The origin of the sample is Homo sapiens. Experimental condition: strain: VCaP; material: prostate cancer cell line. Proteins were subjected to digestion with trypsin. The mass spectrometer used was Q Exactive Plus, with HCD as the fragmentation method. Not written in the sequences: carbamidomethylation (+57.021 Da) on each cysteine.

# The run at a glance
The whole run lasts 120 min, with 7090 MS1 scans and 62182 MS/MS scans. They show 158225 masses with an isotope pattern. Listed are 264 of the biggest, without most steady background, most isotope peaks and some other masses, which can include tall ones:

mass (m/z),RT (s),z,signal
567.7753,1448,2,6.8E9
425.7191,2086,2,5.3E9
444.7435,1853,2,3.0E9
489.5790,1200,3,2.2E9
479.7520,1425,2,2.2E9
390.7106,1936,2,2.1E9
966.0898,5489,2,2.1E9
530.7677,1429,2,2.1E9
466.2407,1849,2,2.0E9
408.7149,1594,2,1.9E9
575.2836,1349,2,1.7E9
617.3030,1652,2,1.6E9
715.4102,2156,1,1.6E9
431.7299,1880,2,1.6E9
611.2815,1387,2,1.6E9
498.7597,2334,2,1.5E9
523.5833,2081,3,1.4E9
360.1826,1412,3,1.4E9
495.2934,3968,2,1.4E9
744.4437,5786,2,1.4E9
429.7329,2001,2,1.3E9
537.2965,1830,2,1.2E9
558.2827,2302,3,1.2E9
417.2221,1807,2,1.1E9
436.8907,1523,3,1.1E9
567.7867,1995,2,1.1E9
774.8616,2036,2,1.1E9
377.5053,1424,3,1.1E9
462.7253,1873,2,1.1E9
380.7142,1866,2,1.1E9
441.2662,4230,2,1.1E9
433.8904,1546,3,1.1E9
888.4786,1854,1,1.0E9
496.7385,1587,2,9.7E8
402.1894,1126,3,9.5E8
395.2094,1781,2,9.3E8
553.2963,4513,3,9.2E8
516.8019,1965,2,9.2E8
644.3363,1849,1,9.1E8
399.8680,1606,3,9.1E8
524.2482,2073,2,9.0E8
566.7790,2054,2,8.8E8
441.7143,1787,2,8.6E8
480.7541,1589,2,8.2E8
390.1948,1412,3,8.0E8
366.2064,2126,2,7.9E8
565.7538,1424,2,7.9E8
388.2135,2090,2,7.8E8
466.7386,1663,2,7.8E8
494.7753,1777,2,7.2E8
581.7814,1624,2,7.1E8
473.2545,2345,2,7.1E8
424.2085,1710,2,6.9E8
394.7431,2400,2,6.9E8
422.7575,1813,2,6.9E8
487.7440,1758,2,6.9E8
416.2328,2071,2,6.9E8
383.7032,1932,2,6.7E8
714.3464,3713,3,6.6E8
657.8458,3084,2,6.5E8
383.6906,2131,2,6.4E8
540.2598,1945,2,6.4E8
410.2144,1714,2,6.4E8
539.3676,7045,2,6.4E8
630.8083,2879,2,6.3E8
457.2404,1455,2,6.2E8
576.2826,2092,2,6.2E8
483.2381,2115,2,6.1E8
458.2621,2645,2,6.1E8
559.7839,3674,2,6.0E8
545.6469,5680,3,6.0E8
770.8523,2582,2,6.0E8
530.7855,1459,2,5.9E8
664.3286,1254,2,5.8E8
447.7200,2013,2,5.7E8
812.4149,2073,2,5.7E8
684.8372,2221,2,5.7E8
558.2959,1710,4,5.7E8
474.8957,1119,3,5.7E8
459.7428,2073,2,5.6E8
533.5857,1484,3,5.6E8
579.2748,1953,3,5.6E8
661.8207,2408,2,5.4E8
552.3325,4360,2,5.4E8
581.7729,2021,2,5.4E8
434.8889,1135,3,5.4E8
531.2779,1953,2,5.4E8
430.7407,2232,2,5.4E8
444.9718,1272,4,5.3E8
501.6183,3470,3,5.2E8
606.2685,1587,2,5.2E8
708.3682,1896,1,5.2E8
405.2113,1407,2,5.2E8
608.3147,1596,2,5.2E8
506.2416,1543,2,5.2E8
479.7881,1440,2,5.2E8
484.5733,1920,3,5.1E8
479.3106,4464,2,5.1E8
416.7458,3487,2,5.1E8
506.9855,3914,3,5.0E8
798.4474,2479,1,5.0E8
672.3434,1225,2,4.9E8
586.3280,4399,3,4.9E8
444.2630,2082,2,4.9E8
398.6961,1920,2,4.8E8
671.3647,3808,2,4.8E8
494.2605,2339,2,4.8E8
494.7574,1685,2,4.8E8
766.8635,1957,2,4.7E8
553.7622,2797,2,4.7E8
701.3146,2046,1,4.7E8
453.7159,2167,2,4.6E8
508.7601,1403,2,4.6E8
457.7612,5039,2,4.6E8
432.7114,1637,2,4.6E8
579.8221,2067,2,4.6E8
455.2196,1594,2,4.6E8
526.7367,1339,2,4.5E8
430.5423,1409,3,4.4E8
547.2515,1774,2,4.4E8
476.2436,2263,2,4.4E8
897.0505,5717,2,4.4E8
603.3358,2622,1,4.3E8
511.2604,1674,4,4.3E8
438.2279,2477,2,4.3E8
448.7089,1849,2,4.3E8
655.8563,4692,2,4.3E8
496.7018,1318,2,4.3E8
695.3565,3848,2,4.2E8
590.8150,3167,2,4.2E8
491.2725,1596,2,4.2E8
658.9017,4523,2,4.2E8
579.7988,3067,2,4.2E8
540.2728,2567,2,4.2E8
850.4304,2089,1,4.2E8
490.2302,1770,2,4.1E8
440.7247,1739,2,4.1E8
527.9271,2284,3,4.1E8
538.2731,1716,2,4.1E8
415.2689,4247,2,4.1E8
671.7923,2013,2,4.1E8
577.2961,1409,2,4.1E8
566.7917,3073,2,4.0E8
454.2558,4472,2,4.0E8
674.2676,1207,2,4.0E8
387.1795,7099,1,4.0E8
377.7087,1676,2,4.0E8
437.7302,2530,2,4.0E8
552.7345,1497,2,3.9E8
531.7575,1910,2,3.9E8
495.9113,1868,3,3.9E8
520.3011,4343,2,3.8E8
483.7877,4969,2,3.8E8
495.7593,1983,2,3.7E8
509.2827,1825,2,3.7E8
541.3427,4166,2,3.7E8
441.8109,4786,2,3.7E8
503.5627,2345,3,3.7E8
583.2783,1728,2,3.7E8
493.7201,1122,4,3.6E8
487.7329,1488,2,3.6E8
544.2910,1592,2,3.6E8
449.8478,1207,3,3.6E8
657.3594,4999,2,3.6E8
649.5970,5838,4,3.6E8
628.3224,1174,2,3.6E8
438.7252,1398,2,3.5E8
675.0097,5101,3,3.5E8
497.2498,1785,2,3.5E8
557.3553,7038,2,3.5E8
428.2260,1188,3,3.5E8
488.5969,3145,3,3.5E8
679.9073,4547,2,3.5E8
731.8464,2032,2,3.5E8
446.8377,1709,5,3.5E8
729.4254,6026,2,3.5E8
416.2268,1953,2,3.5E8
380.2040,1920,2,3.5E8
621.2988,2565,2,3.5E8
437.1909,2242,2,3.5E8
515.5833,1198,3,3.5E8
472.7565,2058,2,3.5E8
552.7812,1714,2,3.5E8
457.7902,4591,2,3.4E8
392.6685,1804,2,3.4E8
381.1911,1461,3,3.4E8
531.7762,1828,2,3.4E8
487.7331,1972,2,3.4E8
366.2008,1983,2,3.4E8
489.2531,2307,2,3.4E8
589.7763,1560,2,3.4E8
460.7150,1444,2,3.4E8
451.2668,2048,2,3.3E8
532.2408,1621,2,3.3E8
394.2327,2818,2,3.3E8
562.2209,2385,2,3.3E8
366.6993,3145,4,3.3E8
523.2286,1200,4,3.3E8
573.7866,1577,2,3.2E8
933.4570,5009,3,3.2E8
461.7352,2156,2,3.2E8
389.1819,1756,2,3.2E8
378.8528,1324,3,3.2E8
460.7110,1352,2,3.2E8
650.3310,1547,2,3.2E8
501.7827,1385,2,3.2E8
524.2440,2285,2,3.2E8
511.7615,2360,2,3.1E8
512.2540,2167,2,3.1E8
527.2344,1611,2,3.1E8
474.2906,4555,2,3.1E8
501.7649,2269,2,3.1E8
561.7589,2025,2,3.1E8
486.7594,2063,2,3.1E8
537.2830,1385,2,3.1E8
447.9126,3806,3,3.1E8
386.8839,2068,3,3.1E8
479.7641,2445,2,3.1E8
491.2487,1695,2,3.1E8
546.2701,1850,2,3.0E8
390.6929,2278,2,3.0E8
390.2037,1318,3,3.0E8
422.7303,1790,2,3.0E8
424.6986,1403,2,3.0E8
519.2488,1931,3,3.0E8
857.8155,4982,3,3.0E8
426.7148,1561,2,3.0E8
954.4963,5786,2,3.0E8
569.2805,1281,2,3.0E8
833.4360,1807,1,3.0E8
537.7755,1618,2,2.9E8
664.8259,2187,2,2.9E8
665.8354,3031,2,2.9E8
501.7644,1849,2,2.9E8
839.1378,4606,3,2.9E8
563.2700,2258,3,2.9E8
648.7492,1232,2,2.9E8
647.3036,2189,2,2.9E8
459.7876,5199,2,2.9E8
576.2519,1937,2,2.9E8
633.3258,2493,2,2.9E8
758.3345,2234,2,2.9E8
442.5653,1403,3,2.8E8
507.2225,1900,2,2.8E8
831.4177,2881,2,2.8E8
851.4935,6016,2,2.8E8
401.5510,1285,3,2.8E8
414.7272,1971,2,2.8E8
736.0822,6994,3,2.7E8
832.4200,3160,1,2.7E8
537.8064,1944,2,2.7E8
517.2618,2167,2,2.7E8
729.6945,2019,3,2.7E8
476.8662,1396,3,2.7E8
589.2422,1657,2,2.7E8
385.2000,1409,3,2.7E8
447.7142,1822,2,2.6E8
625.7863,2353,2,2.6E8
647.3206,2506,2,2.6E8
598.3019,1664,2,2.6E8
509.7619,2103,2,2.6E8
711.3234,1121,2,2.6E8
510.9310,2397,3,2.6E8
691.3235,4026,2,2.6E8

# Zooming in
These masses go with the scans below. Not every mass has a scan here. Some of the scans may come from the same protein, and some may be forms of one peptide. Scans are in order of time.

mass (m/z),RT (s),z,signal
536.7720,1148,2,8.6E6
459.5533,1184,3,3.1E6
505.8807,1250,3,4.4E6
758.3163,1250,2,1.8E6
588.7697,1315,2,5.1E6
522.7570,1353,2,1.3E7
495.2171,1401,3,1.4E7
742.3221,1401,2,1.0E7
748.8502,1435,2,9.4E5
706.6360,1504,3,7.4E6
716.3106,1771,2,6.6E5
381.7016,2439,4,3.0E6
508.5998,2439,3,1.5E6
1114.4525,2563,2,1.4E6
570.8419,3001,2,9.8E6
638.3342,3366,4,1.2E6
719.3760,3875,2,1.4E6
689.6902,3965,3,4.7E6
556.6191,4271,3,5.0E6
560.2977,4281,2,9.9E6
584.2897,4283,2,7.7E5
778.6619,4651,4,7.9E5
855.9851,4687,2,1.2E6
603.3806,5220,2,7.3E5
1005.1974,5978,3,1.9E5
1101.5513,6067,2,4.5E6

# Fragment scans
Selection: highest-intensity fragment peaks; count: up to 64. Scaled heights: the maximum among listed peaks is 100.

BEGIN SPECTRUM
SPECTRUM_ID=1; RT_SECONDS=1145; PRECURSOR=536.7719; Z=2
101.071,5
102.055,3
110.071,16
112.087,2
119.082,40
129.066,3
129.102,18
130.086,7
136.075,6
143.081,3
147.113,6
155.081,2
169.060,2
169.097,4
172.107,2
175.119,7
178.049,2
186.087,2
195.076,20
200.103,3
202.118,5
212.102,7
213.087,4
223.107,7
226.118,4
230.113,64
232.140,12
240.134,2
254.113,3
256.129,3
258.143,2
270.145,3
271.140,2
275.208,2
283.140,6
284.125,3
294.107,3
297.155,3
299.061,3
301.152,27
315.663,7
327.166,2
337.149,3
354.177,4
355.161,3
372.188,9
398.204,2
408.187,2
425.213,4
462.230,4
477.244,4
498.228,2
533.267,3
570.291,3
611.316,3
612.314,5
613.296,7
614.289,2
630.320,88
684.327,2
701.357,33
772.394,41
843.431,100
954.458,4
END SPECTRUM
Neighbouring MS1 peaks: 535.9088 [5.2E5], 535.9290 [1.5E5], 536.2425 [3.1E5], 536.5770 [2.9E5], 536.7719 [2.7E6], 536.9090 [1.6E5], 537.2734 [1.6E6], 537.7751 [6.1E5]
Annotated peaks: 843.43 is y9, 630.32 is y6, 230.11 is b2, 772.39 is y8, 701.36 is y7, 301.15 is b3, 232.14 is y2, 372.19 is b4, 212.10 is b2-H2O, 175.12 is y1, 613.30 is y6-NH3, 315.66 is y6²⁺, 283.14 is b3-H2O, 612.31 is y6-H2O, 202.12 is a2, 101.07 is imm. Q, 954.46 is y10-NH3, 354.18 is b4-H2O, 477.24 is y10-H2O²⁺, 169.10 is internal AP, 425.21 is b5-H2O, 213.09 is b2-NH3, 462.23 is y4, 533.27 is y5, 355.16 is b4-NH3, 611.32 is b7, 143.08 is internal AA, 284.13 is b3-NH3, 200.10 is internal QA, 102.06 is imm. E, 270.15 is internal PAT, 112.09 is imm. R-NH3, 684.33 is y7-NH3, 240.13 is internal AAP, 172.11 is internal QA-CO, 271.14 is internal QAA
Top candidate: TQAAAPATEGR
Confidence: 99%
Alternative assignments: nothing close

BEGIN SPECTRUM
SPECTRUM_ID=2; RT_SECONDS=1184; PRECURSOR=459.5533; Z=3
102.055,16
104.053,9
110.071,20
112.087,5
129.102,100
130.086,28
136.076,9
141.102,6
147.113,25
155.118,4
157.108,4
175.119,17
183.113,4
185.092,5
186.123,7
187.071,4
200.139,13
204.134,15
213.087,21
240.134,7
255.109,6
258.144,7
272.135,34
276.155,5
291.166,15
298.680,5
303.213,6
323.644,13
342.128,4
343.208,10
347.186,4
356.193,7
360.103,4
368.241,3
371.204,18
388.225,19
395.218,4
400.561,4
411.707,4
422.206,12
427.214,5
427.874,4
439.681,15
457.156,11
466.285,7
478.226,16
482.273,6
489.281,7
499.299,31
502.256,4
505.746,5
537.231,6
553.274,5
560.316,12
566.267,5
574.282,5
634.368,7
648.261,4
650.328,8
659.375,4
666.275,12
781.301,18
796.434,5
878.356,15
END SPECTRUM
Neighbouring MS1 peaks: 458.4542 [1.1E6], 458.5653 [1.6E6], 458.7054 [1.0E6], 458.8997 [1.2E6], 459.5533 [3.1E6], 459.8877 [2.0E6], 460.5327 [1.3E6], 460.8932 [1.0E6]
Annotated peaks: 129.10 is y1-H2O, 272.14 is b2, 499.30 is b4, 130.09 is y1-NH3, 147.11 is y1, 213.09 is internal PD, 781.30 is y7, 371.20 is b3, 102.06 is imm. E, 478.23 is b8²⁺, 291.17 is y3, 204.13 is y2, 878.36 is y8, 439.68 is y8²⁺, 666.28 is y6, 422.21 is y4, 457.16 is internal PDED, 343.21 is a3, 104.05 is imm. M, 186.12 is y2-H2O, 356.19 is b6²⁺, 255.11 is b2-NH3, 537.23 is y5, 482.27 is b4-NH3, 112.09 is imm. R-NH3, 185.09 is internal PD-CO, 298.68 is b5²⁺, 347.19 is b6-H2O²⁺, 411.71 is b7-H2O²⁺, 342.13 is internal PDE, 648.26 is y6-H2O, 360.10 is internal DED
Top candidate: RDVKPDEDMSGK
Confidence: 99%
Alternative assignments: nothing close

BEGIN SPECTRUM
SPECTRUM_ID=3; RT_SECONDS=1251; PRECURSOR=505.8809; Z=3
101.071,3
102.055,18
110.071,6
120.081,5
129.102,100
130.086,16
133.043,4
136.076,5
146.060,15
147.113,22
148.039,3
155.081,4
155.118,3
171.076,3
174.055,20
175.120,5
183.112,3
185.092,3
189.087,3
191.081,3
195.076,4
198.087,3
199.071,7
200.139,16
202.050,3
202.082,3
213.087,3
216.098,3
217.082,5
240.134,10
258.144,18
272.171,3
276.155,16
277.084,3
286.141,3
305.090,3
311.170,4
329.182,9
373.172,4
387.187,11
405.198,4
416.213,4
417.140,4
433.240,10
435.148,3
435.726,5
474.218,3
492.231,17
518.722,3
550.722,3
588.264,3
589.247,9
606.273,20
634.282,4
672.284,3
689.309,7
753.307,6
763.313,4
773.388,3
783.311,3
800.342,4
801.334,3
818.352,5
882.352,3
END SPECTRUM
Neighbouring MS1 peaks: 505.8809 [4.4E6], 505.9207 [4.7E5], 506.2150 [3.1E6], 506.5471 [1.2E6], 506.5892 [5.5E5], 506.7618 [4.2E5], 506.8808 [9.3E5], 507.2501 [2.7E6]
Annotated peaks: 129.10 is y1-H2O, 147.11 is y1, 606.27 is y5, 258.14 is y2-H2O, 102.06 is imm. E, 492.23 is y4, 200.14 is b2, 276.16 is y2, 130.09 is y1-NH3, 387.19 is y3-H2O, 589.25 is y5-NH3, 329.18 is b3, 689.31 is y6-CH4SO, 753.31 is y6, 818.35 is y7-CH4SO, 311.17 is b3-H2O, 417.14 is internal ESW[+31.9898]-H2O, 416.21 is b4, 405.20 is y3, 634.28 is b5, 588.26 is y5-H2O, 882.35 is y7, 183.11 is b2-NH3, 474.22 is y4-H2O, 435.15 is internal ESW[+31.9898]
Top candidate: AKESW[+31.9898]EM[+15.9949]NSEEK
Confidence: 90%
Alternative assignments: nothing close

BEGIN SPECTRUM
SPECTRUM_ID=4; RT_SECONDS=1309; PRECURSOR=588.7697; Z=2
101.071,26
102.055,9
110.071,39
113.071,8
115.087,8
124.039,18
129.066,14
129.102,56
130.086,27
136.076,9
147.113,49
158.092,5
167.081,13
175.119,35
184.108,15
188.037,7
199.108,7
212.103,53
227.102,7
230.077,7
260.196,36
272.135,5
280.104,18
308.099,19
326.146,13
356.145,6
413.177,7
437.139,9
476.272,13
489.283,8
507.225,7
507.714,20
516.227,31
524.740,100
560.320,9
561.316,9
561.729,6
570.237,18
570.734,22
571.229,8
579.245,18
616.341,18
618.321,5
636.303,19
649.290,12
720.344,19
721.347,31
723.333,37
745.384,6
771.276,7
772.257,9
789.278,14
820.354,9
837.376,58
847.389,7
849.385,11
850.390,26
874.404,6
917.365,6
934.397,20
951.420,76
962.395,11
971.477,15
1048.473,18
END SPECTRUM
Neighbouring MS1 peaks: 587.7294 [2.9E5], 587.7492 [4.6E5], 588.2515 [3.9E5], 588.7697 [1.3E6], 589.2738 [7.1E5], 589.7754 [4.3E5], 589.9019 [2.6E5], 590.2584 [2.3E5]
Annotated peaks: 524.74 is y9²⁺, 951.42 is y8, 837.38 is y7, 129.10 is y1-H2O, 212.10 is internal PN, 147.11 is y1, 723.33 is y6, 260.20 is y2, 516.23 is y9-NH3²⁺, 130.09 is y1-NH3, 101.07 is a2, 934.40 is y8-NH3, 636.30 is y5, 1048.47 is y9, 184.11 is internal PN-CO, 129.07 is b2, 326.15 is internal PNN, 476.27 is y4, 820.35 is y7-NH3, 102.06 is imm. E, 413.18 is internal PNNS, 771.28 is b8-NH3
Top candidate: GAPNNSCSEIK
Confidence: 99%
Alternative assignments: nothing close

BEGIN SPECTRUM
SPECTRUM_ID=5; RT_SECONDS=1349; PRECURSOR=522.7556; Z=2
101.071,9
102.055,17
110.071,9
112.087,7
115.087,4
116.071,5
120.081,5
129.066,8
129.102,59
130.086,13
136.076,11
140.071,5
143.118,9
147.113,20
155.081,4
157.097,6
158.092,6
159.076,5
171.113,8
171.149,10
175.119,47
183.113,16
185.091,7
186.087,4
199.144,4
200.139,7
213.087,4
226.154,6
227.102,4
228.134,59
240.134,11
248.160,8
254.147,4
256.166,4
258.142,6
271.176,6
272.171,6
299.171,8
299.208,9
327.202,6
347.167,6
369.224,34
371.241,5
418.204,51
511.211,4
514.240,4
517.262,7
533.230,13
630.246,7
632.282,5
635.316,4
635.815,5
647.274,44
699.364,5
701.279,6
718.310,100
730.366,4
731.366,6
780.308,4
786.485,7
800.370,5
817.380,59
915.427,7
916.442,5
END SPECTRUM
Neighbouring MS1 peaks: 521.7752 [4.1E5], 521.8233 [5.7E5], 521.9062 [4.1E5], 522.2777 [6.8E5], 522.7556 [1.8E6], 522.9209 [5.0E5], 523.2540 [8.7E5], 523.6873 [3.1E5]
Annotated peaks: 718.31 is y7, 228.13 is b3, 129.10 is internal GV-CO, 817.38 is y8, 418.20 is y4, 175.12 is y1, 647.27 is y6, 533.23 is y5, 171.15 is internal VV-CO, 101.07 is a2, 143.12 is internal VA-CO, 299.21 is a4, 129.07 is b2, 171.11 is internal VA, 112.09 is imm. R-NH3, 630.25 is y6-NH3, 200.14 is a3, 347.17 is y3, 158.09 is y1-NH3, 701.28 is y7-NH3, 327.20 is b4, 157.10 is internal GV, 916.44 is y9, 256.17 is internal GVV, 186.09 is internal AN, 199.14 is internal VV, 514.24 is prec-NH3²⁺
Top candidate: AGVVANDAGDR
Confidence: 99%
Alternative assignments: nothing close

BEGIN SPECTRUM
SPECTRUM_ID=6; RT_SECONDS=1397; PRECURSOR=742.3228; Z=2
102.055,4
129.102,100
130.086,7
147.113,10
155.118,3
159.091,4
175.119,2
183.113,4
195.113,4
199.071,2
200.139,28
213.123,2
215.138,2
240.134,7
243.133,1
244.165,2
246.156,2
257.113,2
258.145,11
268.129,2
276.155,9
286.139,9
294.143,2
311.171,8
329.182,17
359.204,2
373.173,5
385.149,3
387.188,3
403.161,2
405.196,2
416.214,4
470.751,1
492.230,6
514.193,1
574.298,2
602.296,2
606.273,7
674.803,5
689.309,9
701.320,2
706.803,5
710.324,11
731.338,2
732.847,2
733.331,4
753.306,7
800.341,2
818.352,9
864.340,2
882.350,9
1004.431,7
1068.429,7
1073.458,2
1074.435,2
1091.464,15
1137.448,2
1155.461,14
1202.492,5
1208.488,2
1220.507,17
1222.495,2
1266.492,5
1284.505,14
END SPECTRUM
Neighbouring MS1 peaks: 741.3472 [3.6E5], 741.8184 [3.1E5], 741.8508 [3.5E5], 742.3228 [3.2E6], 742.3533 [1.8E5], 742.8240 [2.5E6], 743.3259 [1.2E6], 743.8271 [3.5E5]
Against scan 3, this peptide measures about 31.99 Da lighter. The peaks in common include scan 3's b4, y1, y2, y3, y4, y5, y6 and y7. Shifted by that mass: that scan's b5 to 602.30.
Annotated peaks: 129.10 is y1-H2O, 200.14 is b2, 1220.51 is y10-CH4SO, 329.18 is b3, 1091.46 is y9-CH4SO, 1155.46 is y9, 1284.51 is y10, 258.15 is y2-H2O, 710.32 is prec-CH4SO²⁺, 147.11 is y1, 818.35 is y7-CH4SO, 276.16 is y2, 882.35 is y7, 689.31 is y6-CH4SO, 311.17 is b3-H2O, 1004.43 is y8-CH4SO, 130.09 is y1-NH3, 753.31 is y6, 606.27 is y5, 1068.43 is y8, 492.23 is y4, 674.80 is y11-CH4SO²⁺, 1266.49 is y10-H2O, 706.80 is y11²⁺, 159.09 is imm. W, 183.11 is b2-NH3, 102.06 is imm. E, 416.21 is b4, 387.19 is y3-H2O, 385.15 is internal ESW-H2O, 602.30 is b5, 574.30 is a5, 1137.45 is y9-H2O, 405.20 is y3, 864.34 is y7-H2O, 731.34 is b6, 1208.49 is b10, 403.16 is internal ESW
Top candidate: AKESWEM[+15.9949]NSEEK
Confidence: 99%
Alternative assignments: nothing close

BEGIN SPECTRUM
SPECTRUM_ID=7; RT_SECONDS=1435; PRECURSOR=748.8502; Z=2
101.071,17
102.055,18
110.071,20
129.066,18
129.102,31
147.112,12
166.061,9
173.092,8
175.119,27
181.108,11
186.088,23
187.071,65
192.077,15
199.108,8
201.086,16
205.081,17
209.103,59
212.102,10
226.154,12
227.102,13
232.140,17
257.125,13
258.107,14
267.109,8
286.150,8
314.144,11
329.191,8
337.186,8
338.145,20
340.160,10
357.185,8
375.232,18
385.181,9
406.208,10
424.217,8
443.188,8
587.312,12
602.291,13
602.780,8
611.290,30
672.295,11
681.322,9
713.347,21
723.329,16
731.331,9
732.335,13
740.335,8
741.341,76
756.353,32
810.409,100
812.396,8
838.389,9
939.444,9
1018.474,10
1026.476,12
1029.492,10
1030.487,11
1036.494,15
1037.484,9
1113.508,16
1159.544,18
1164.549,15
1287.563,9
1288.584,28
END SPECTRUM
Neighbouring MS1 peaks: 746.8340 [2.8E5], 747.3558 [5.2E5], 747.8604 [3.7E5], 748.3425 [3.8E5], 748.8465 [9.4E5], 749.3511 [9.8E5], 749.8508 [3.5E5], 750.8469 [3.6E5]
Annotated peaks: 741.34 is b7, 187.07 is y2-H2O, 756.35 is y8, 611.29 is b12²⁺, 713.35 is a7, 102.06 is imm. E, 205.08 is y2, 101.07 is imm. Q, 723.33 is b7-H2O, 1036.49 is b10, 1164.55 is b11, 258.11 is y3-H2O, 257.13 is internal QGA, 226.15 is b2, 1018.47 is b10-H2O, 838.39 is b8, 443.19 is y5-H2O, 740.34 is prec-NH3²⁺, 337.19 is b3-H2O, 602.78 is b12-NH3²⁺, 424.22 is internal PPTQ
Top candidate: KPEAGEEPPTQGAEG
Confidence: 99%
Alternative assignments: nothing close

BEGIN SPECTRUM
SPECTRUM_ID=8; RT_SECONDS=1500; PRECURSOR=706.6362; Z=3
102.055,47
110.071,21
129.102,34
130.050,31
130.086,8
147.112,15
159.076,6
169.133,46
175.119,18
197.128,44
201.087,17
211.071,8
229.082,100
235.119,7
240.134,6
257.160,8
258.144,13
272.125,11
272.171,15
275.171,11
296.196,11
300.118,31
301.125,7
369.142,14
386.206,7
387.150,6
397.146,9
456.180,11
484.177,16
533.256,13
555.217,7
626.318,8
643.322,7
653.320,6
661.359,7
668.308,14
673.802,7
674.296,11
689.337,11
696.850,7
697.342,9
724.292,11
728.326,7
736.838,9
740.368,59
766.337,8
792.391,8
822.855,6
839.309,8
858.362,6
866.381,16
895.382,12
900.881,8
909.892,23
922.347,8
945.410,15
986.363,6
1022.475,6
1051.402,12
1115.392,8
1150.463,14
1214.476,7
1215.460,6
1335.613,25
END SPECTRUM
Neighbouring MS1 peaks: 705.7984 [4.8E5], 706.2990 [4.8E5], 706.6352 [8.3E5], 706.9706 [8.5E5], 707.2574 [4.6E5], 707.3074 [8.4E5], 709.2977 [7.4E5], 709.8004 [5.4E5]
Annotated peaks: 229.08 is b2, 102.06 is imm. E, 129.10 is y1-H2O, 300.12 is b3, 1335.61 is y11, 909.89 is y16²⁺, 110.07 is imm. H, 201.09 is a2, 866.38 is y15²⁺, 945.41 is y17²⁺, 147.11 is y1, 369.14 is b4-H2O, 668.31 is y11²⁺, 258.14 is y2-NH3, 533.26 is y4, 275.17 is y2, 272.13 is a3, 736.84 is y12²⁺, 397.15 is internal SGDH, 211.07 is b2-H2O, 130.09 is y1-NH3, 792.39 is y6, 257.16 is y2-H2O, 900.88 is y16-H2O²⁺, 386.21 is y3-H2O, 728.33 is y12-NH3²⁺, 235.12 is internal HP, 387.15 is b4, 159.08 is internal AS, 822.86 is y14²⁺, 1022.48 is y8
Top candidate: [+27.9949]-AEASSGDHPTDTEMKEEQK
Confidence: 75%
Alternative assignments: something unlisted (25%)

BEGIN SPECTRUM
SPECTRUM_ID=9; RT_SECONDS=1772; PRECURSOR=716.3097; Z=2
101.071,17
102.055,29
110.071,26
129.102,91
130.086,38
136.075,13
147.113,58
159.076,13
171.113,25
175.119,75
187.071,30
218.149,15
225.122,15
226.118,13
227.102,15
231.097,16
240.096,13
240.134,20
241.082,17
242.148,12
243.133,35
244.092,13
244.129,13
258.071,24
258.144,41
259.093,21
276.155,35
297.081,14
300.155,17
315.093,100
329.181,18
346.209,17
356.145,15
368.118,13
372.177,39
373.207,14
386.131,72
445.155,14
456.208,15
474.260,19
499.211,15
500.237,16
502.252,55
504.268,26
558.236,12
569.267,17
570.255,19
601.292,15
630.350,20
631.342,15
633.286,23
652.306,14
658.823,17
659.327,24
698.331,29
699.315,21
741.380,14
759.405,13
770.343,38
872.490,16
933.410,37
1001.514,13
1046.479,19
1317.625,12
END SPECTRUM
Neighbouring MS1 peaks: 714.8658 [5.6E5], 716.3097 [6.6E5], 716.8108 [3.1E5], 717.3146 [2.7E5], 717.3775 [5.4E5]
Annotated peaks: 315.09 is b3, 129.10 is y1-H2O, 386.13 is b4, 147.11 is y1, 258.14 is y2-H2O, 770.34 is y6, 130.09 is y1-NH3, 933.41 is y7, 276.16 is y2, 102.06 is imm. E, 110.07 is imm. H, 258.07 is b2, 633.29 is y5, 1046.48 is y8, 499.21 is b5, 297.08 is b3-H2O, 368.12 is b4-H2O, 136.08 is imm. Y, 244.09 is internal DGA, 242.15 is internal GAL
Top candidate: [+27.9949]-NDGALYHNNEEK
Confidence: 85%
Alternative assignments: something unlisted (15%)

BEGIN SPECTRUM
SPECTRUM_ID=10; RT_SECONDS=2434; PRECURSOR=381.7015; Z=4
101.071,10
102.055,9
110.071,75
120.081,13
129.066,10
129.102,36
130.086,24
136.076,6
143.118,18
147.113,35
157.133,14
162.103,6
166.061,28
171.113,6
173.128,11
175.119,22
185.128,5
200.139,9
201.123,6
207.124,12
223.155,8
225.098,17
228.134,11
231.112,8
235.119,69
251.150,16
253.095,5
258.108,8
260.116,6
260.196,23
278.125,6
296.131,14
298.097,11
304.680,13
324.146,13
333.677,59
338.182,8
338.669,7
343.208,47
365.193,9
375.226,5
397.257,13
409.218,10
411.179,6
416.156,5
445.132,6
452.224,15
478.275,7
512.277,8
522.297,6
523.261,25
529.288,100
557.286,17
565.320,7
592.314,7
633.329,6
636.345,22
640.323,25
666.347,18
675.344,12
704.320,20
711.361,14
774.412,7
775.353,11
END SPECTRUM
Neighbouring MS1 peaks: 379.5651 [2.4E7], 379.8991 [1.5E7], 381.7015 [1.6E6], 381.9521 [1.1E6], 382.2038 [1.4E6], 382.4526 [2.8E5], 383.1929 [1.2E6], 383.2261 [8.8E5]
Annotated peaks: 110.07 is imm. H, 129.10 is y1-H2O, 147.11 is y1, 640.32 is y5-CH4SO, 130.09 is y1-NH3, 260.20 is y2, 636.35 is b6, 704.32 is y5, 557.29 is y4, 452.22 is internal SHLN, 157.13 is a2, 711.36 is y6-CH4SO, 397.26 is y3, 775.35 is y6, 409.22 is b4, 365.19 is internal HLN, 338.18 is internal SHL, 478.28 is internal HLNL, 522.30 is b5, 411.18 is internal CHL, 445.13 is internal M[+15.9949]CH, 185.13 is b2
Top candidate: LASHLNLAM[+15.9949]CHLK
Confidence: 99%
Alternative assignments: nothing close

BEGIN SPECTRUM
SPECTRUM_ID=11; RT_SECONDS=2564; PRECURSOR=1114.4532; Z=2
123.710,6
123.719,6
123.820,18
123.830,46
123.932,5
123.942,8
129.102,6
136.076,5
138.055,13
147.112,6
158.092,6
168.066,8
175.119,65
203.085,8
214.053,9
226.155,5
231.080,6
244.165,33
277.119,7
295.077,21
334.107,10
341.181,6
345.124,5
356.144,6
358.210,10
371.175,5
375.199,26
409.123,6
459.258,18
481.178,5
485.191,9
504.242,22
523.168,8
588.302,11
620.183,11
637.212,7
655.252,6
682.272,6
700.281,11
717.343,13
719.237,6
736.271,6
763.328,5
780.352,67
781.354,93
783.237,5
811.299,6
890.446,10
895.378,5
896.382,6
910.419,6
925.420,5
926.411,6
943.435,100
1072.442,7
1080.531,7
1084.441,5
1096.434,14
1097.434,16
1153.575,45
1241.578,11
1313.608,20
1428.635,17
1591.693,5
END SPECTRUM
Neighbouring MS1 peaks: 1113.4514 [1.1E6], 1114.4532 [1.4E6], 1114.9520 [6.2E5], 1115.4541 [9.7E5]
Annotated peaks: 943.44 is y8, 1153.58 is y10, 244.17 is y2, 295.08 is b2, 1313.61 is y11, 459.26 is y4, 1428.64 is y12, 717.34 is y6, 700.28 is internal PEEETN, 620.18 is b5-NH3, 588.30 is y5, 358.21 is y3, 485.19 is internal PEEE, 523.17 is b4, 637.21 is b5, 926.41 is y8-NH3, 356.14 is internal PEE, 129.10 is y1-H2O, 231.08 is b2-CH4SO, 147.11 is y1, 341.18 is y3-NH3, 736.27 is b6-CH4SO, 409.12 is b3, 1591.69 is y13, 925.42 is y8-H2O, 226.16 is y2-H2O, 371.18 is internal CPL, 783.24 is b6-NH3, 345.12 is b3-CH4SO, 136.08 is imm. Y
Top candidate: M[+15.9949]M[+15.9949]NNNYDCPLPEEETNPK
Confidence: 99%
Alternative assignments: nothing close

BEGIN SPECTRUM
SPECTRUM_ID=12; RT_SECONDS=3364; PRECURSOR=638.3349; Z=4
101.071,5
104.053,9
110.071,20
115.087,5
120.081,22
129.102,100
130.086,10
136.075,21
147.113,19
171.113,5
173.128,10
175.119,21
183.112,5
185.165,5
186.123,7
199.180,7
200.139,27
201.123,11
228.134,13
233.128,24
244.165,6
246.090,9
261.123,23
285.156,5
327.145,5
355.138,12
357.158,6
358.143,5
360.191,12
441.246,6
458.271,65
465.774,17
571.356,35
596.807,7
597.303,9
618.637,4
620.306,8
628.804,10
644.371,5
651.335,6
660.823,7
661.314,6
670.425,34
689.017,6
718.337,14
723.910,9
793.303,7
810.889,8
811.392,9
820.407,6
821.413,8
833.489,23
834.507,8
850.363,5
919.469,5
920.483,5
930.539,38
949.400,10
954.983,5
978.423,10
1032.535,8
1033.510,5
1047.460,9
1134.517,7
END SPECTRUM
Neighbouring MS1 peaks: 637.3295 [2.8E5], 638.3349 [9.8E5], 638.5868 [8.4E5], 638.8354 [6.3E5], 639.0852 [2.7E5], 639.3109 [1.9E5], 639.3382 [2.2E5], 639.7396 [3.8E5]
Annotated peaks: 458.27 is y4, 930.54 is y8, 571.36 is y5, 670.43 is y6, 833.49 is y7, 136.08 is imm. Y, 175.12 is y1, 465.77 is y8²⁺, 718.34 is b13²⁺, 228.13 is internal VGA, 360.19 is internal PYV, 811.39 is b15²⁺ isotope, 104.05 is imm. M, 1032.54 is y19²⁺, 810.89 is b15²⁺, 660.82 is b12²⁺, 441.25 is y4-NH3, 357.16 is b3-NH3, 285.16 is internal NLG
Top candidate: KMNLGVGAYRDDN[+0.9840]GKPYVLPSVR
Confidence: 35%
Alternative assignments: something unlisted (65%)

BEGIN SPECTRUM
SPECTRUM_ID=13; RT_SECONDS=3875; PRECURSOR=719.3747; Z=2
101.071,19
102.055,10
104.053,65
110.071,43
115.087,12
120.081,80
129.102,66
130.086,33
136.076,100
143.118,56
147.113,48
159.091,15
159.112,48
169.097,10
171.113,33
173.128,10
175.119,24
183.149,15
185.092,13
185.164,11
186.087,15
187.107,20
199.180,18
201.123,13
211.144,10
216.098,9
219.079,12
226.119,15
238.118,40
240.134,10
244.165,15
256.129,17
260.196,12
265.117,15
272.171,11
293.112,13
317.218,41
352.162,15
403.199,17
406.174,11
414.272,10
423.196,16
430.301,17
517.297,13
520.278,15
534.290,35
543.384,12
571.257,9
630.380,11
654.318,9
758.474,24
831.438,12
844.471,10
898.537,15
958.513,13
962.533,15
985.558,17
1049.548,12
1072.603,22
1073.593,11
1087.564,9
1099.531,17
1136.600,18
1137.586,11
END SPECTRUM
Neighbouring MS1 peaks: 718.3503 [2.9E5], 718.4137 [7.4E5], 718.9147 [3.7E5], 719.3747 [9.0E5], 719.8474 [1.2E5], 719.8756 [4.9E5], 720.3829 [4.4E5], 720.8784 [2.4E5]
Annotated peaks: 129.10 is y1-H2O, 104.05 is imm. M, 143.12 is a2, 147.11 is y1, 317.22 is y3, 171.11 is b2, 130.09 is y1-NH3, 758.47 is y7, 1072.60 is y11-CH4SO, 101.07 is imm. Q, 1136.60 is y11, 430.30 is y4, 898.54 is y9-CH4SO, 962.53 is y9, 543.38 is y5, 260.20 is y2
Top candidate: GLMSSGM[+15.9949]SQLIGLK
Confidence: 99%
Alternative assignments: nothing close

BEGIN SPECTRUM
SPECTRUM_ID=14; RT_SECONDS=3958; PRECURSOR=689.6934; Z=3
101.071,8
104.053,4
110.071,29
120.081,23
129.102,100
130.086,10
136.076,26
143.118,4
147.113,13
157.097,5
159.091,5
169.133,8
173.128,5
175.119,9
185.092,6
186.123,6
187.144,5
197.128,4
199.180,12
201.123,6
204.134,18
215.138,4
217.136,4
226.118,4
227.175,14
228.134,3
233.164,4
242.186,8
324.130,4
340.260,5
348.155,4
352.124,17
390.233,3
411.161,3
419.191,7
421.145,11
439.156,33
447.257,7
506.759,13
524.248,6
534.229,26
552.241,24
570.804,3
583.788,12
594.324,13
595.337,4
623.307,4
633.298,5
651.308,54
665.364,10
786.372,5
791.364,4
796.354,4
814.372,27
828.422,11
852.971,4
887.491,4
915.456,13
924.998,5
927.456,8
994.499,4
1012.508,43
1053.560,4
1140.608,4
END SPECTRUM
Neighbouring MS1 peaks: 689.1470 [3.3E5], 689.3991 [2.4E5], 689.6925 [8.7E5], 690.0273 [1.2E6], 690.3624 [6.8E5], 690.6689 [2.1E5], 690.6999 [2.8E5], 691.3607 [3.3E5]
Annotated peaks: 129.10 is y1-H2O, 651.31 is b6, 1012.51 is y10, 439.16 is b4, 110.07 is imm. H, 814.37 is b7, 136.08 is imm. Y, 534.23 is b5-H2O, 552.24 is b5, 120.08 is imm. F, 204.13 is y2, 352.12 is b3, 147.11 is y1, 915.46 is y9, 594.32 is y6, 506.76 is y10²⁺, 421.15 is b4-H2O, 828.42 is y8, 665.36 is y7, 130.09 is y1-NH3, 927.46 is b8, 242.19 is internal LK, 447.26 is y5, 419.19 is internal PSYA, 185.09 is internal PS, 524.25 is a5, 201.12 is internal SI, 186.12 is y2-H2O, 157.10 is internal VG, 633.30 is b6-H2O, 173.13 is internal SI-CO, 786.37 is a7, 348.16 is internal PSY, 1140.61 is y11, 994.50 is y10-H2O, 324.13 is a3, 796.35 is b7-H2O, 390.23 is y4, 411.16 is a4, 570.80 is y11²⁺
Top candidate: [+27.9949]-GEHSIVYLKPSYAFGSVGK
Confidence: 90%
Alternative assignments: nothing close

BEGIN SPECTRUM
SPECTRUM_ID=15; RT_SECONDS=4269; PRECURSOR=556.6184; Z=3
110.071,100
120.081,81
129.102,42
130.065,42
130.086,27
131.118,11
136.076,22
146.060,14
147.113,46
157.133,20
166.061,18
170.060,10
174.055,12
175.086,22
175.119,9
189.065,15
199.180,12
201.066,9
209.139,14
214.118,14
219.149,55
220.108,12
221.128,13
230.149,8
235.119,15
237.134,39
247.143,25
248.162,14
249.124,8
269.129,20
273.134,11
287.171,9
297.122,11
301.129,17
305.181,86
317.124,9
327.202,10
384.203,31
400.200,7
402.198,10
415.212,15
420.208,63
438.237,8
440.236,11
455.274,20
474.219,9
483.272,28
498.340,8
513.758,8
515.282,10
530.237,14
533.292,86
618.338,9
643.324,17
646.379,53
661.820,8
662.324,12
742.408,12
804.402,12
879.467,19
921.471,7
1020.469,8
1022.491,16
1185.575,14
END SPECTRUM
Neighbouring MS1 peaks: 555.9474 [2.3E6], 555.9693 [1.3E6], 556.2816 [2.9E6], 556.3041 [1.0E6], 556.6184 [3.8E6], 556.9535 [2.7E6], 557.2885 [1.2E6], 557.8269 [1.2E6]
Annotated peaks: 110.07 is imm. H, 305.18 is y3, 533.29 is y5, 120.08 is imm. F, 420.21 is y4, 219.15 is a2, 646.38 is y6, 147.11 is y1, 129.10 is y1-H2O, 237.13 is internal VH, 384.20 is internal FVH, 483.27 is b4, 130.09 is y1-NH3, 247.14 is b2, 136.08 is imm. Y, 455.27 is a4, 301.13 is internal HY, 1185.58 is y10, 248.16 is y2, 209.14 is internal VH-CO, 662.32 is y11²⁺ isotope, 804.40 is b7, 273.13 is internal HY-CO, 515.28 is y5-H2O, 402.20 is y4-H2O, 287.17 is y3-H2O, 661.82 is y11²⁺, 230.15 is y2-H2O, 400.20 is internal VHY, 921.47 is y8
Top candidate: VFVHYTGW[+31.9898]LLDGTK
Confidence: 90%
Alternative assignments: nothing close

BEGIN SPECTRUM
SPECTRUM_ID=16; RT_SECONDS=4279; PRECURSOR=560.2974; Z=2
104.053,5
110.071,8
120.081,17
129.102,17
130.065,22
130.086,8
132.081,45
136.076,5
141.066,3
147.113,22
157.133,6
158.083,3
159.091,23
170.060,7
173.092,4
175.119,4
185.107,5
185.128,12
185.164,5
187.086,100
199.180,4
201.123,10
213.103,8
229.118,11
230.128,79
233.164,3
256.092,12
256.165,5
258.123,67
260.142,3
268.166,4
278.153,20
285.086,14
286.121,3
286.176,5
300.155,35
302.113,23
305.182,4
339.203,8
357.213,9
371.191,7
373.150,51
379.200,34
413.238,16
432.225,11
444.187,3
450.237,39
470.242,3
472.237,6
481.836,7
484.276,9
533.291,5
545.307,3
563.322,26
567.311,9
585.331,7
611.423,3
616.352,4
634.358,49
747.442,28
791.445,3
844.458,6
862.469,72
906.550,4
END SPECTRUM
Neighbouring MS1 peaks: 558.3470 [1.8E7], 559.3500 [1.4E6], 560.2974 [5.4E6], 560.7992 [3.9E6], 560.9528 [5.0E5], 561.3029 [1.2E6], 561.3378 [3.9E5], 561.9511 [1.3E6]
Annotated peaks: 230.13 is a2, 862.47 is y8, 258.12 is b2, 373.15 is b3, 634.36 is y6, 450.24 is y4, 300.16 is internal DIA, 379.20 is y3, 747.44 is y7, 563.32 is y5, 159.09 is imm. W, 302.11 is internal WD, 147.11 is y1, 278.15 is y2, 129.10 is y1-H2O, 413.24 is internal DIAI, 185.13 is internal IA, 229.12 is internal DI, 432.23 is y4-H2O, 201.12 is internal DI-CO, 357.21 is internal AIAT, 130.09 is y1-NH3, 844.46 is y8-H2O, 157.13 is internal IA-CO, 286.18 is internal IAT, 256.17 is internal AIA, 104.05 is imm. M, 268.17 is internal IAT-H2O, 173.09 is internal AT, 616.35 is y6-H2O, 545.31 is y5-H2O, 260.14 is y2-H2O
Top candidate: AWDIAIATMK
Confidence: 99%
Alternative assignments: nothing close

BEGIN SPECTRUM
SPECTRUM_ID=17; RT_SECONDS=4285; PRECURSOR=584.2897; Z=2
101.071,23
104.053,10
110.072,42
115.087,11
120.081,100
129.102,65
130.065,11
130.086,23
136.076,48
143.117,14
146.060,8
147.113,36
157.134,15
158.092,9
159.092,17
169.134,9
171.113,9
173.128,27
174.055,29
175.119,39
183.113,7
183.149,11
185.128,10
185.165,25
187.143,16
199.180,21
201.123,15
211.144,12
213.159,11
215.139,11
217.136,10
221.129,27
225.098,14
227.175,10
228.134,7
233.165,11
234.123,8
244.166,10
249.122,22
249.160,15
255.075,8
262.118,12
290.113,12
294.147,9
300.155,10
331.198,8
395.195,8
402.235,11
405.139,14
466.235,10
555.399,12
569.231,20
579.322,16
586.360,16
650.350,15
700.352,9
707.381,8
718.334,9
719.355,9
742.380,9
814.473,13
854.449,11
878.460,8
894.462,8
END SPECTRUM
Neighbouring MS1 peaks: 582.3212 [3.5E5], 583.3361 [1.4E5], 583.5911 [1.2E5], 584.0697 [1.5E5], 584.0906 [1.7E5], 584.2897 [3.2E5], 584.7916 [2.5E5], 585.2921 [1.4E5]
Annotated peaks: 129.10 is y1-H2O, 147.11 is y1, 130.09 is y1-NH3, 159.09 is imm. W, 579.32 is y5, 650.35 is y6, 405.14 is b3, 290.11 is b2, 262.12 is a2, 402.24 is y4-CH4SO, 466.24 is y4, 104.05 is imm. M, 294.15 is y2, 878.46 is y8, 395.20 is y3, 331.20 is y3-CH4SO
Top candidate: AW[+31.9898]DIAIATM[+15.9949]K
Confidence: 90%
Alternative assignments: nothing close

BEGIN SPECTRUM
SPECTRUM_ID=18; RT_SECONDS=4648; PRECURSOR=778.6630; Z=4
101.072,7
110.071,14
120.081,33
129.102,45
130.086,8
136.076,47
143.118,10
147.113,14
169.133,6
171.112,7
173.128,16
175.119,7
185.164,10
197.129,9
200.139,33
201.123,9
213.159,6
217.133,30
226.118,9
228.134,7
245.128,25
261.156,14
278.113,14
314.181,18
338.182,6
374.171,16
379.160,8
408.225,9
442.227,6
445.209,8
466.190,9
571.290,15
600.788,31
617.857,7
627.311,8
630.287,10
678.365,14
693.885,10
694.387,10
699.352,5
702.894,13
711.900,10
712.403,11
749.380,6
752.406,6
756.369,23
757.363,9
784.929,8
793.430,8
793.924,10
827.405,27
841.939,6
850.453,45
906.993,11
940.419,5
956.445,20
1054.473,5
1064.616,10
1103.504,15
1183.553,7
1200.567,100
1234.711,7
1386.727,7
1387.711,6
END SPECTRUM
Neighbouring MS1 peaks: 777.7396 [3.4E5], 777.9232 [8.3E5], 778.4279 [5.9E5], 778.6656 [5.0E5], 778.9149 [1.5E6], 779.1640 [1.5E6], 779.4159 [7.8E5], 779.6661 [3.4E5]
Annotated peaks: 1200.57 is y10, 136.08 is imm. Y, 129.10 is y1-H2O, 850.45 is b16²⁺, 200.14 is b2, 120.08 is imm. F, 600.79 is y10²⁺, 217.13 is internal PF-CO, 827.41 is y7, 245.13 is internal PF, 756.37 is y6, 956.45 is y8, 314.18 is b3, 374.17 is internal PFE, 173.13 is internal IS-CO, 1103.50 is y9, 571.29 is y4, 278.11 is internal YN, 147.11 is y1, 261.16 is y2, 702.89 is b14-H2O²⁺, 906.99 is b17²⁺, 712.40 is b14²⁺ isotope, 143.12 is internal IG-CO, 630.29 is internal PFEAGQ, 185.16 is internal VI-CO, 711.90 is b14²⁺, 1064.62 is b10, 197.13 is internal PV, 466.19 is internal STYN, 408.23 is y3, 201.12 is internal IS, 130.09 is y1-NH3, 627.31 is b6, 379.16 is internal TYN, 445.21 is internal PFEA, 793.43 is b15²⁺, 784.93 is b15-NH3²⁺, 171.11 is internal IG, 101.07 is imm. Q, 228.13 is internal NI, 1183.55 is y10-NH3, 617.86 is b12²⁺, 1234.71 is b12, 213.16 is internal VI, 169.13 is internal PV-CO, 841.94 is b16-NH3²⁺, 442.23 is internal PTDK, 699.35 is y5
Top candidate: AKNPTDKPVIGISTYNIVPFEAGQYFNK
Confidence: 99%
Alternative assignments: nothing close

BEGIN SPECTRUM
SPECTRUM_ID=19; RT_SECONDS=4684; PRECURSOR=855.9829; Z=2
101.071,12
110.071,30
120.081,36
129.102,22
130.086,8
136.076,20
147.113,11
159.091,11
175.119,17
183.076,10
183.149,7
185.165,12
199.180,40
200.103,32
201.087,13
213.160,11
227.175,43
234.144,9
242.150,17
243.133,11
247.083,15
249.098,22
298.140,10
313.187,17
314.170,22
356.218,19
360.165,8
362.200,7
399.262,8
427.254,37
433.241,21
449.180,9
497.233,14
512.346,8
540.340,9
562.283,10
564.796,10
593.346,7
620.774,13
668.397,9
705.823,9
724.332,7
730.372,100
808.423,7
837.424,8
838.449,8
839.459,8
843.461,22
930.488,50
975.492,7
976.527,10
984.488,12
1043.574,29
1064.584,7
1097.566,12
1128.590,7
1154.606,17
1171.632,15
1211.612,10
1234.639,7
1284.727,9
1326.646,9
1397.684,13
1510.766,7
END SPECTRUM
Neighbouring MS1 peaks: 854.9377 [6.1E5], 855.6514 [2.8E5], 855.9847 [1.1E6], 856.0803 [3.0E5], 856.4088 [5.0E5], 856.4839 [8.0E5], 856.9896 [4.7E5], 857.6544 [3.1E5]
Annotated peaks: 730.37 is y7, 930.49 is y9, 227.18 is b2, 199.18 is a2, 427.25 is b4, 200.10 is internal AQ, 1043.57 is y10, 843.46 is y8, 129.10 is y1-H2O, 314.17 is internal LEA, 433.24 is y4, 356.22 is b3, 1154.61 is y11-NH3, 313.19 is internal ALQ, 242.15 is internal LQ, 1171.63 is y11, 497.23 is internal PAEAQ, 201.09 is internal EA, 101.07 is imm. Q, 147.11 is y1, 243.13 is internal LE, 183.08 is internal EA-H2O, 562.28 is y5, 298.14 is internal PAE, 234.14 is y2, 668.40 is b6, 540.34 is b5, 130.09 is y1-NH3, 512.35 is a5, 399.26 is a4, 362.20 is y3
Top candidate: LLEALQLSLPAEAQSK
Confidence: 99%
Alternative assignments: nothing close

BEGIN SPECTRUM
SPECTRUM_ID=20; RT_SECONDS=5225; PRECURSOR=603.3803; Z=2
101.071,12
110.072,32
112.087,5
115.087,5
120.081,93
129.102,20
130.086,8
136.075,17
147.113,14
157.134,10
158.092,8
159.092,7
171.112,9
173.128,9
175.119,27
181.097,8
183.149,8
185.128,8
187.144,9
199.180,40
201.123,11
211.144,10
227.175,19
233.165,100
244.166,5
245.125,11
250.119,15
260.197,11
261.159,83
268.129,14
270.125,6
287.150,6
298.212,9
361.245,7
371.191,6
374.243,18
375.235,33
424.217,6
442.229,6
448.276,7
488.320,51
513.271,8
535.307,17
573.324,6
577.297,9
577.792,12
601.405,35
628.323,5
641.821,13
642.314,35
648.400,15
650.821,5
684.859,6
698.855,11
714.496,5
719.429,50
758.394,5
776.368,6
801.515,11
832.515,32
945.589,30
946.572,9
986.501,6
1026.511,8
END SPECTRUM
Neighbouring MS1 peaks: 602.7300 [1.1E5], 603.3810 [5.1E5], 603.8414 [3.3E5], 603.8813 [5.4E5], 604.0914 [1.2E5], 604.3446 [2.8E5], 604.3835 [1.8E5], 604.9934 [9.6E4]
Annotated peaks: 233.17 is a2, 120.08 is imm. F, 261.16 is b2, 719.43 is y7, 199.18 is internal LI-CO, 832.52 is y8, 945.59 is y9, 129.10 is y1-H2O, 227.18 is internal LI, 374.24 is b3, 535.31 is y5, 648.40 is y6, 147.11 is y1, 201.12 is internal IS, 260.20 is y2, 157.13 is internal IA-CO, 298.21 is internal LIA, 173.13 is internal IS-CO, 185.13 is internal IA, 130.09 is y1-NH3, 361.25 is y3, 448.28 is y4
Top candidate: LFLIAISSTLK
Confidence: 99%
Alternative assignments: nothing close

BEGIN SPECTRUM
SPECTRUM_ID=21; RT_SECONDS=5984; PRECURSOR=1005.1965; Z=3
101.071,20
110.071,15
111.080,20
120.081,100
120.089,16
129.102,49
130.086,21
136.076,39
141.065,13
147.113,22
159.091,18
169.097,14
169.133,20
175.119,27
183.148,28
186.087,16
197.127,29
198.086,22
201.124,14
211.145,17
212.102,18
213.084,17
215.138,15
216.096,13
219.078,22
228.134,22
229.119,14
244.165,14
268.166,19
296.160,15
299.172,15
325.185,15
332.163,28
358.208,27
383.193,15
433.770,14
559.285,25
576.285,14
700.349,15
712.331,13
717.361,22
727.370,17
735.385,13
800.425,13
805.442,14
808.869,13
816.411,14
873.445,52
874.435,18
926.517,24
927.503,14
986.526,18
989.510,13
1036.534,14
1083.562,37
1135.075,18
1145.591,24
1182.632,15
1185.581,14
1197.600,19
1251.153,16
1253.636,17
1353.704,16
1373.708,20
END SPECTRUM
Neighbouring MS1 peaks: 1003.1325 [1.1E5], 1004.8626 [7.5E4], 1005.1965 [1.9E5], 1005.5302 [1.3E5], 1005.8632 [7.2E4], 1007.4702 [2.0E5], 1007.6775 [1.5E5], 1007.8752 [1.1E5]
Annotated peaks: 873.45 is y9, 129.10 is y1-H2O, 1083.56 is y11, 332.16 is b3, 358.21 is y3, 559.29 is b5, 219.08 is b2, 717.36 is y7, 147.11 is y1, 130.09 is y1-NH3, 268.17 is b3-CH4SO, 1197.60 is y12, 159.09 is imm. W, 986.53 is y10, 727.37 is b6-H2O, 110.07 is imm. H, 299.17 is internal ALN, 325.19 is internal LNP, 816.41 is y8, 1036.53 is y20²⁺
Top candidate: M[+15.9949]ALNLWPVPHGLEDLLNPIGVTGSNPNK via the M+1 peak
Confidence: 85%
Alternative assignments: something unlisted (15%)

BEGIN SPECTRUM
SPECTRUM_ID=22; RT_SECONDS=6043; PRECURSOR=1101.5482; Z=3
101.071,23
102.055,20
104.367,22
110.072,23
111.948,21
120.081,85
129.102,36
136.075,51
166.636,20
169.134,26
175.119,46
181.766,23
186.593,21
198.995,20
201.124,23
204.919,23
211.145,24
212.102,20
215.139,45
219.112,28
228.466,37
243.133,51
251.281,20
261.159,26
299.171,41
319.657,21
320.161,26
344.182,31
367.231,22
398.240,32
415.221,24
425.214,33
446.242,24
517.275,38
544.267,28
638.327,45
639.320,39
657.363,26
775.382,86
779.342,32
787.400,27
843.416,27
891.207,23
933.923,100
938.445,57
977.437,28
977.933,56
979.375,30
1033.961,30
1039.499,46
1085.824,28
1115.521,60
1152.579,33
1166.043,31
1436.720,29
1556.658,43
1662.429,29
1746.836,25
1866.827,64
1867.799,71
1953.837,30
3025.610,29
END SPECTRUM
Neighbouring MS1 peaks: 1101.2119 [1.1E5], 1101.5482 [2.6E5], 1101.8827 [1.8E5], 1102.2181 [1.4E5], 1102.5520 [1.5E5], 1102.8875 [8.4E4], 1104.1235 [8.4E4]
Annotated peaks: 933.92 is y15²⁺, 775.38 is y6, 120.08 is imm. F, 1866.83 is y15, 1115.52 is y18²⁺, 938.45 is y7, 977.93 is y16²⁺ isotope, 136.08 is imm. Y, 243.13 is b2, 175.12 is y1, 1039.50 is y8, 638.33 is y5, 215.14 is a2, 1556.66 is y12, 299.17 is internal LNA, 1152.58 is y9, 425.21 is y3, 398.24 is internal NALV, 344.18 is b3, 544.27 is b5-H2O, 219.11 is internal AF, 977.44 is y16²⁺, 843.42 is b8-NH3, 320.16 is internal TAF, 657.36 is b6-H2O, 261.16 is internal FL, 415.22 is b4, 446.24 is internal AFLN, 110.07 is imm. H, 201.12 is internal LS, 102.06 is imm. E, 212.10 is internal PN
Top candidate: IETAFLNALVYLSPNVECDLTYHNVYSR via the M+1 peak
Confidence: 95%
Alternative assignments: nothing close

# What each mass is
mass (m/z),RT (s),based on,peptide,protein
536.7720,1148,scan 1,TQAAAPATEGR,ARHGAP6
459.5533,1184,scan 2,RDVKPDEDMSGK,KIAA1217
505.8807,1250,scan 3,AKESW[+31.9898]EM[+15.9949]NSEEK,FKBP4
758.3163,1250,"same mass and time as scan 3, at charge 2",AKESW[+31.9898]EM[+15.9949]NSEEK,FKBP4
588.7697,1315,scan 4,GAPNNSCSEIK,UBE3A
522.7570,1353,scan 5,AGVVANDAGDR,HSPA14
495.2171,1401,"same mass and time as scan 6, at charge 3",AKESWEM[+15.9949]NSEEK,FKBP4
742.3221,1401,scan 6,AKESWEM[+15.9949]NSEEK,FKBP4
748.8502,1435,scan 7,KPEAGEEPPTQGAEG,PHRF1
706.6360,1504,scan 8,[+27.9949]-AEASSGDHPTDTEMKEEQK (uncertain),"FKBP4, if the peptide is right"
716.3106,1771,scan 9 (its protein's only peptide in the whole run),[+27.9949]-NDGALYHNNEEK,SPRYD7 (rests on one peptide)
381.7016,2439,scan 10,LASHLNLAM[+15.9949]CHLK,FKBP4
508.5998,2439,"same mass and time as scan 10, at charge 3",LASHLNLAM[+15.9949]CHLK,FKBP4
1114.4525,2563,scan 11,M[+15.9949]M[+15.9949]NNNYDCPLPEEETNPK,PKP1
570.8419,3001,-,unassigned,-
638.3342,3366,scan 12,KMNLGVGAYRDDN[+0.9840]GKPYVLPSVR (only a guess),"GOT2, if the peptide is right"
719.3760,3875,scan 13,GLMSSGM[+15.9949]SQLIGLK,PKP1
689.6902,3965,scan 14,[+27.9949]-GEHSIVYLKPSYAFGSVGK,FKBP4
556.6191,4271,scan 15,VFVHYTGW[+31.9898]LLDGTK,FKBP4
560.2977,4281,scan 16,AWDIAIATMK,FKBP4
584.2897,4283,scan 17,AW[+31.9898]DIAIATM[+15.9949]K,FKBP4
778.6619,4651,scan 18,AKNPTDKPVIGISTYNIVPFEAGQYFNK,COX11
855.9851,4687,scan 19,LLEALQLSLPAEAQSK,ARHGAP6
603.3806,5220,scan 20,LFLIAISSTLK,MED16
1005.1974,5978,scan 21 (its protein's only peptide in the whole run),M[+15.9949]ALNLWPVPHGLEDLLNPIGVTGSNPNK via the M+1 peak,PIK3CA (rests on one peptide)
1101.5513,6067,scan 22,IETAFLNALVYLSPNVECDLTYHNVYSR via the M+1 peak,UBE3A

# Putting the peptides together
- Scans 1 and 19: 2 peptides of Rho GTPase-activating protein 6 (ARHGAP6, O43182). These scans cover residues 377-392 and 800-810 of its 974 residues.
- Scans 3, 6, 10, 14, 15, 16 and 17: 5 peptides of Peptidyl-prolyl cis-trans isomerase FKBP4 (FKBP4, Q02790). These scans cover residues 53-66, 89-98, 214-232, 255-266 and 319-331 of its 459 residues. Scan 8 may belong here too.
- Scans 4 and 22: 2 peptides of Ubiquitin-protein ligase E3A (UBE3A, Q05086). These scans cover residues 102-112 and 252-279 of its 875 residues.
- Scans 11 and 13: 2 peptides of Plakophilin-1 (PKP1, Q13835). These scans cover residues 521-538 and 580-593 of its 747 residues.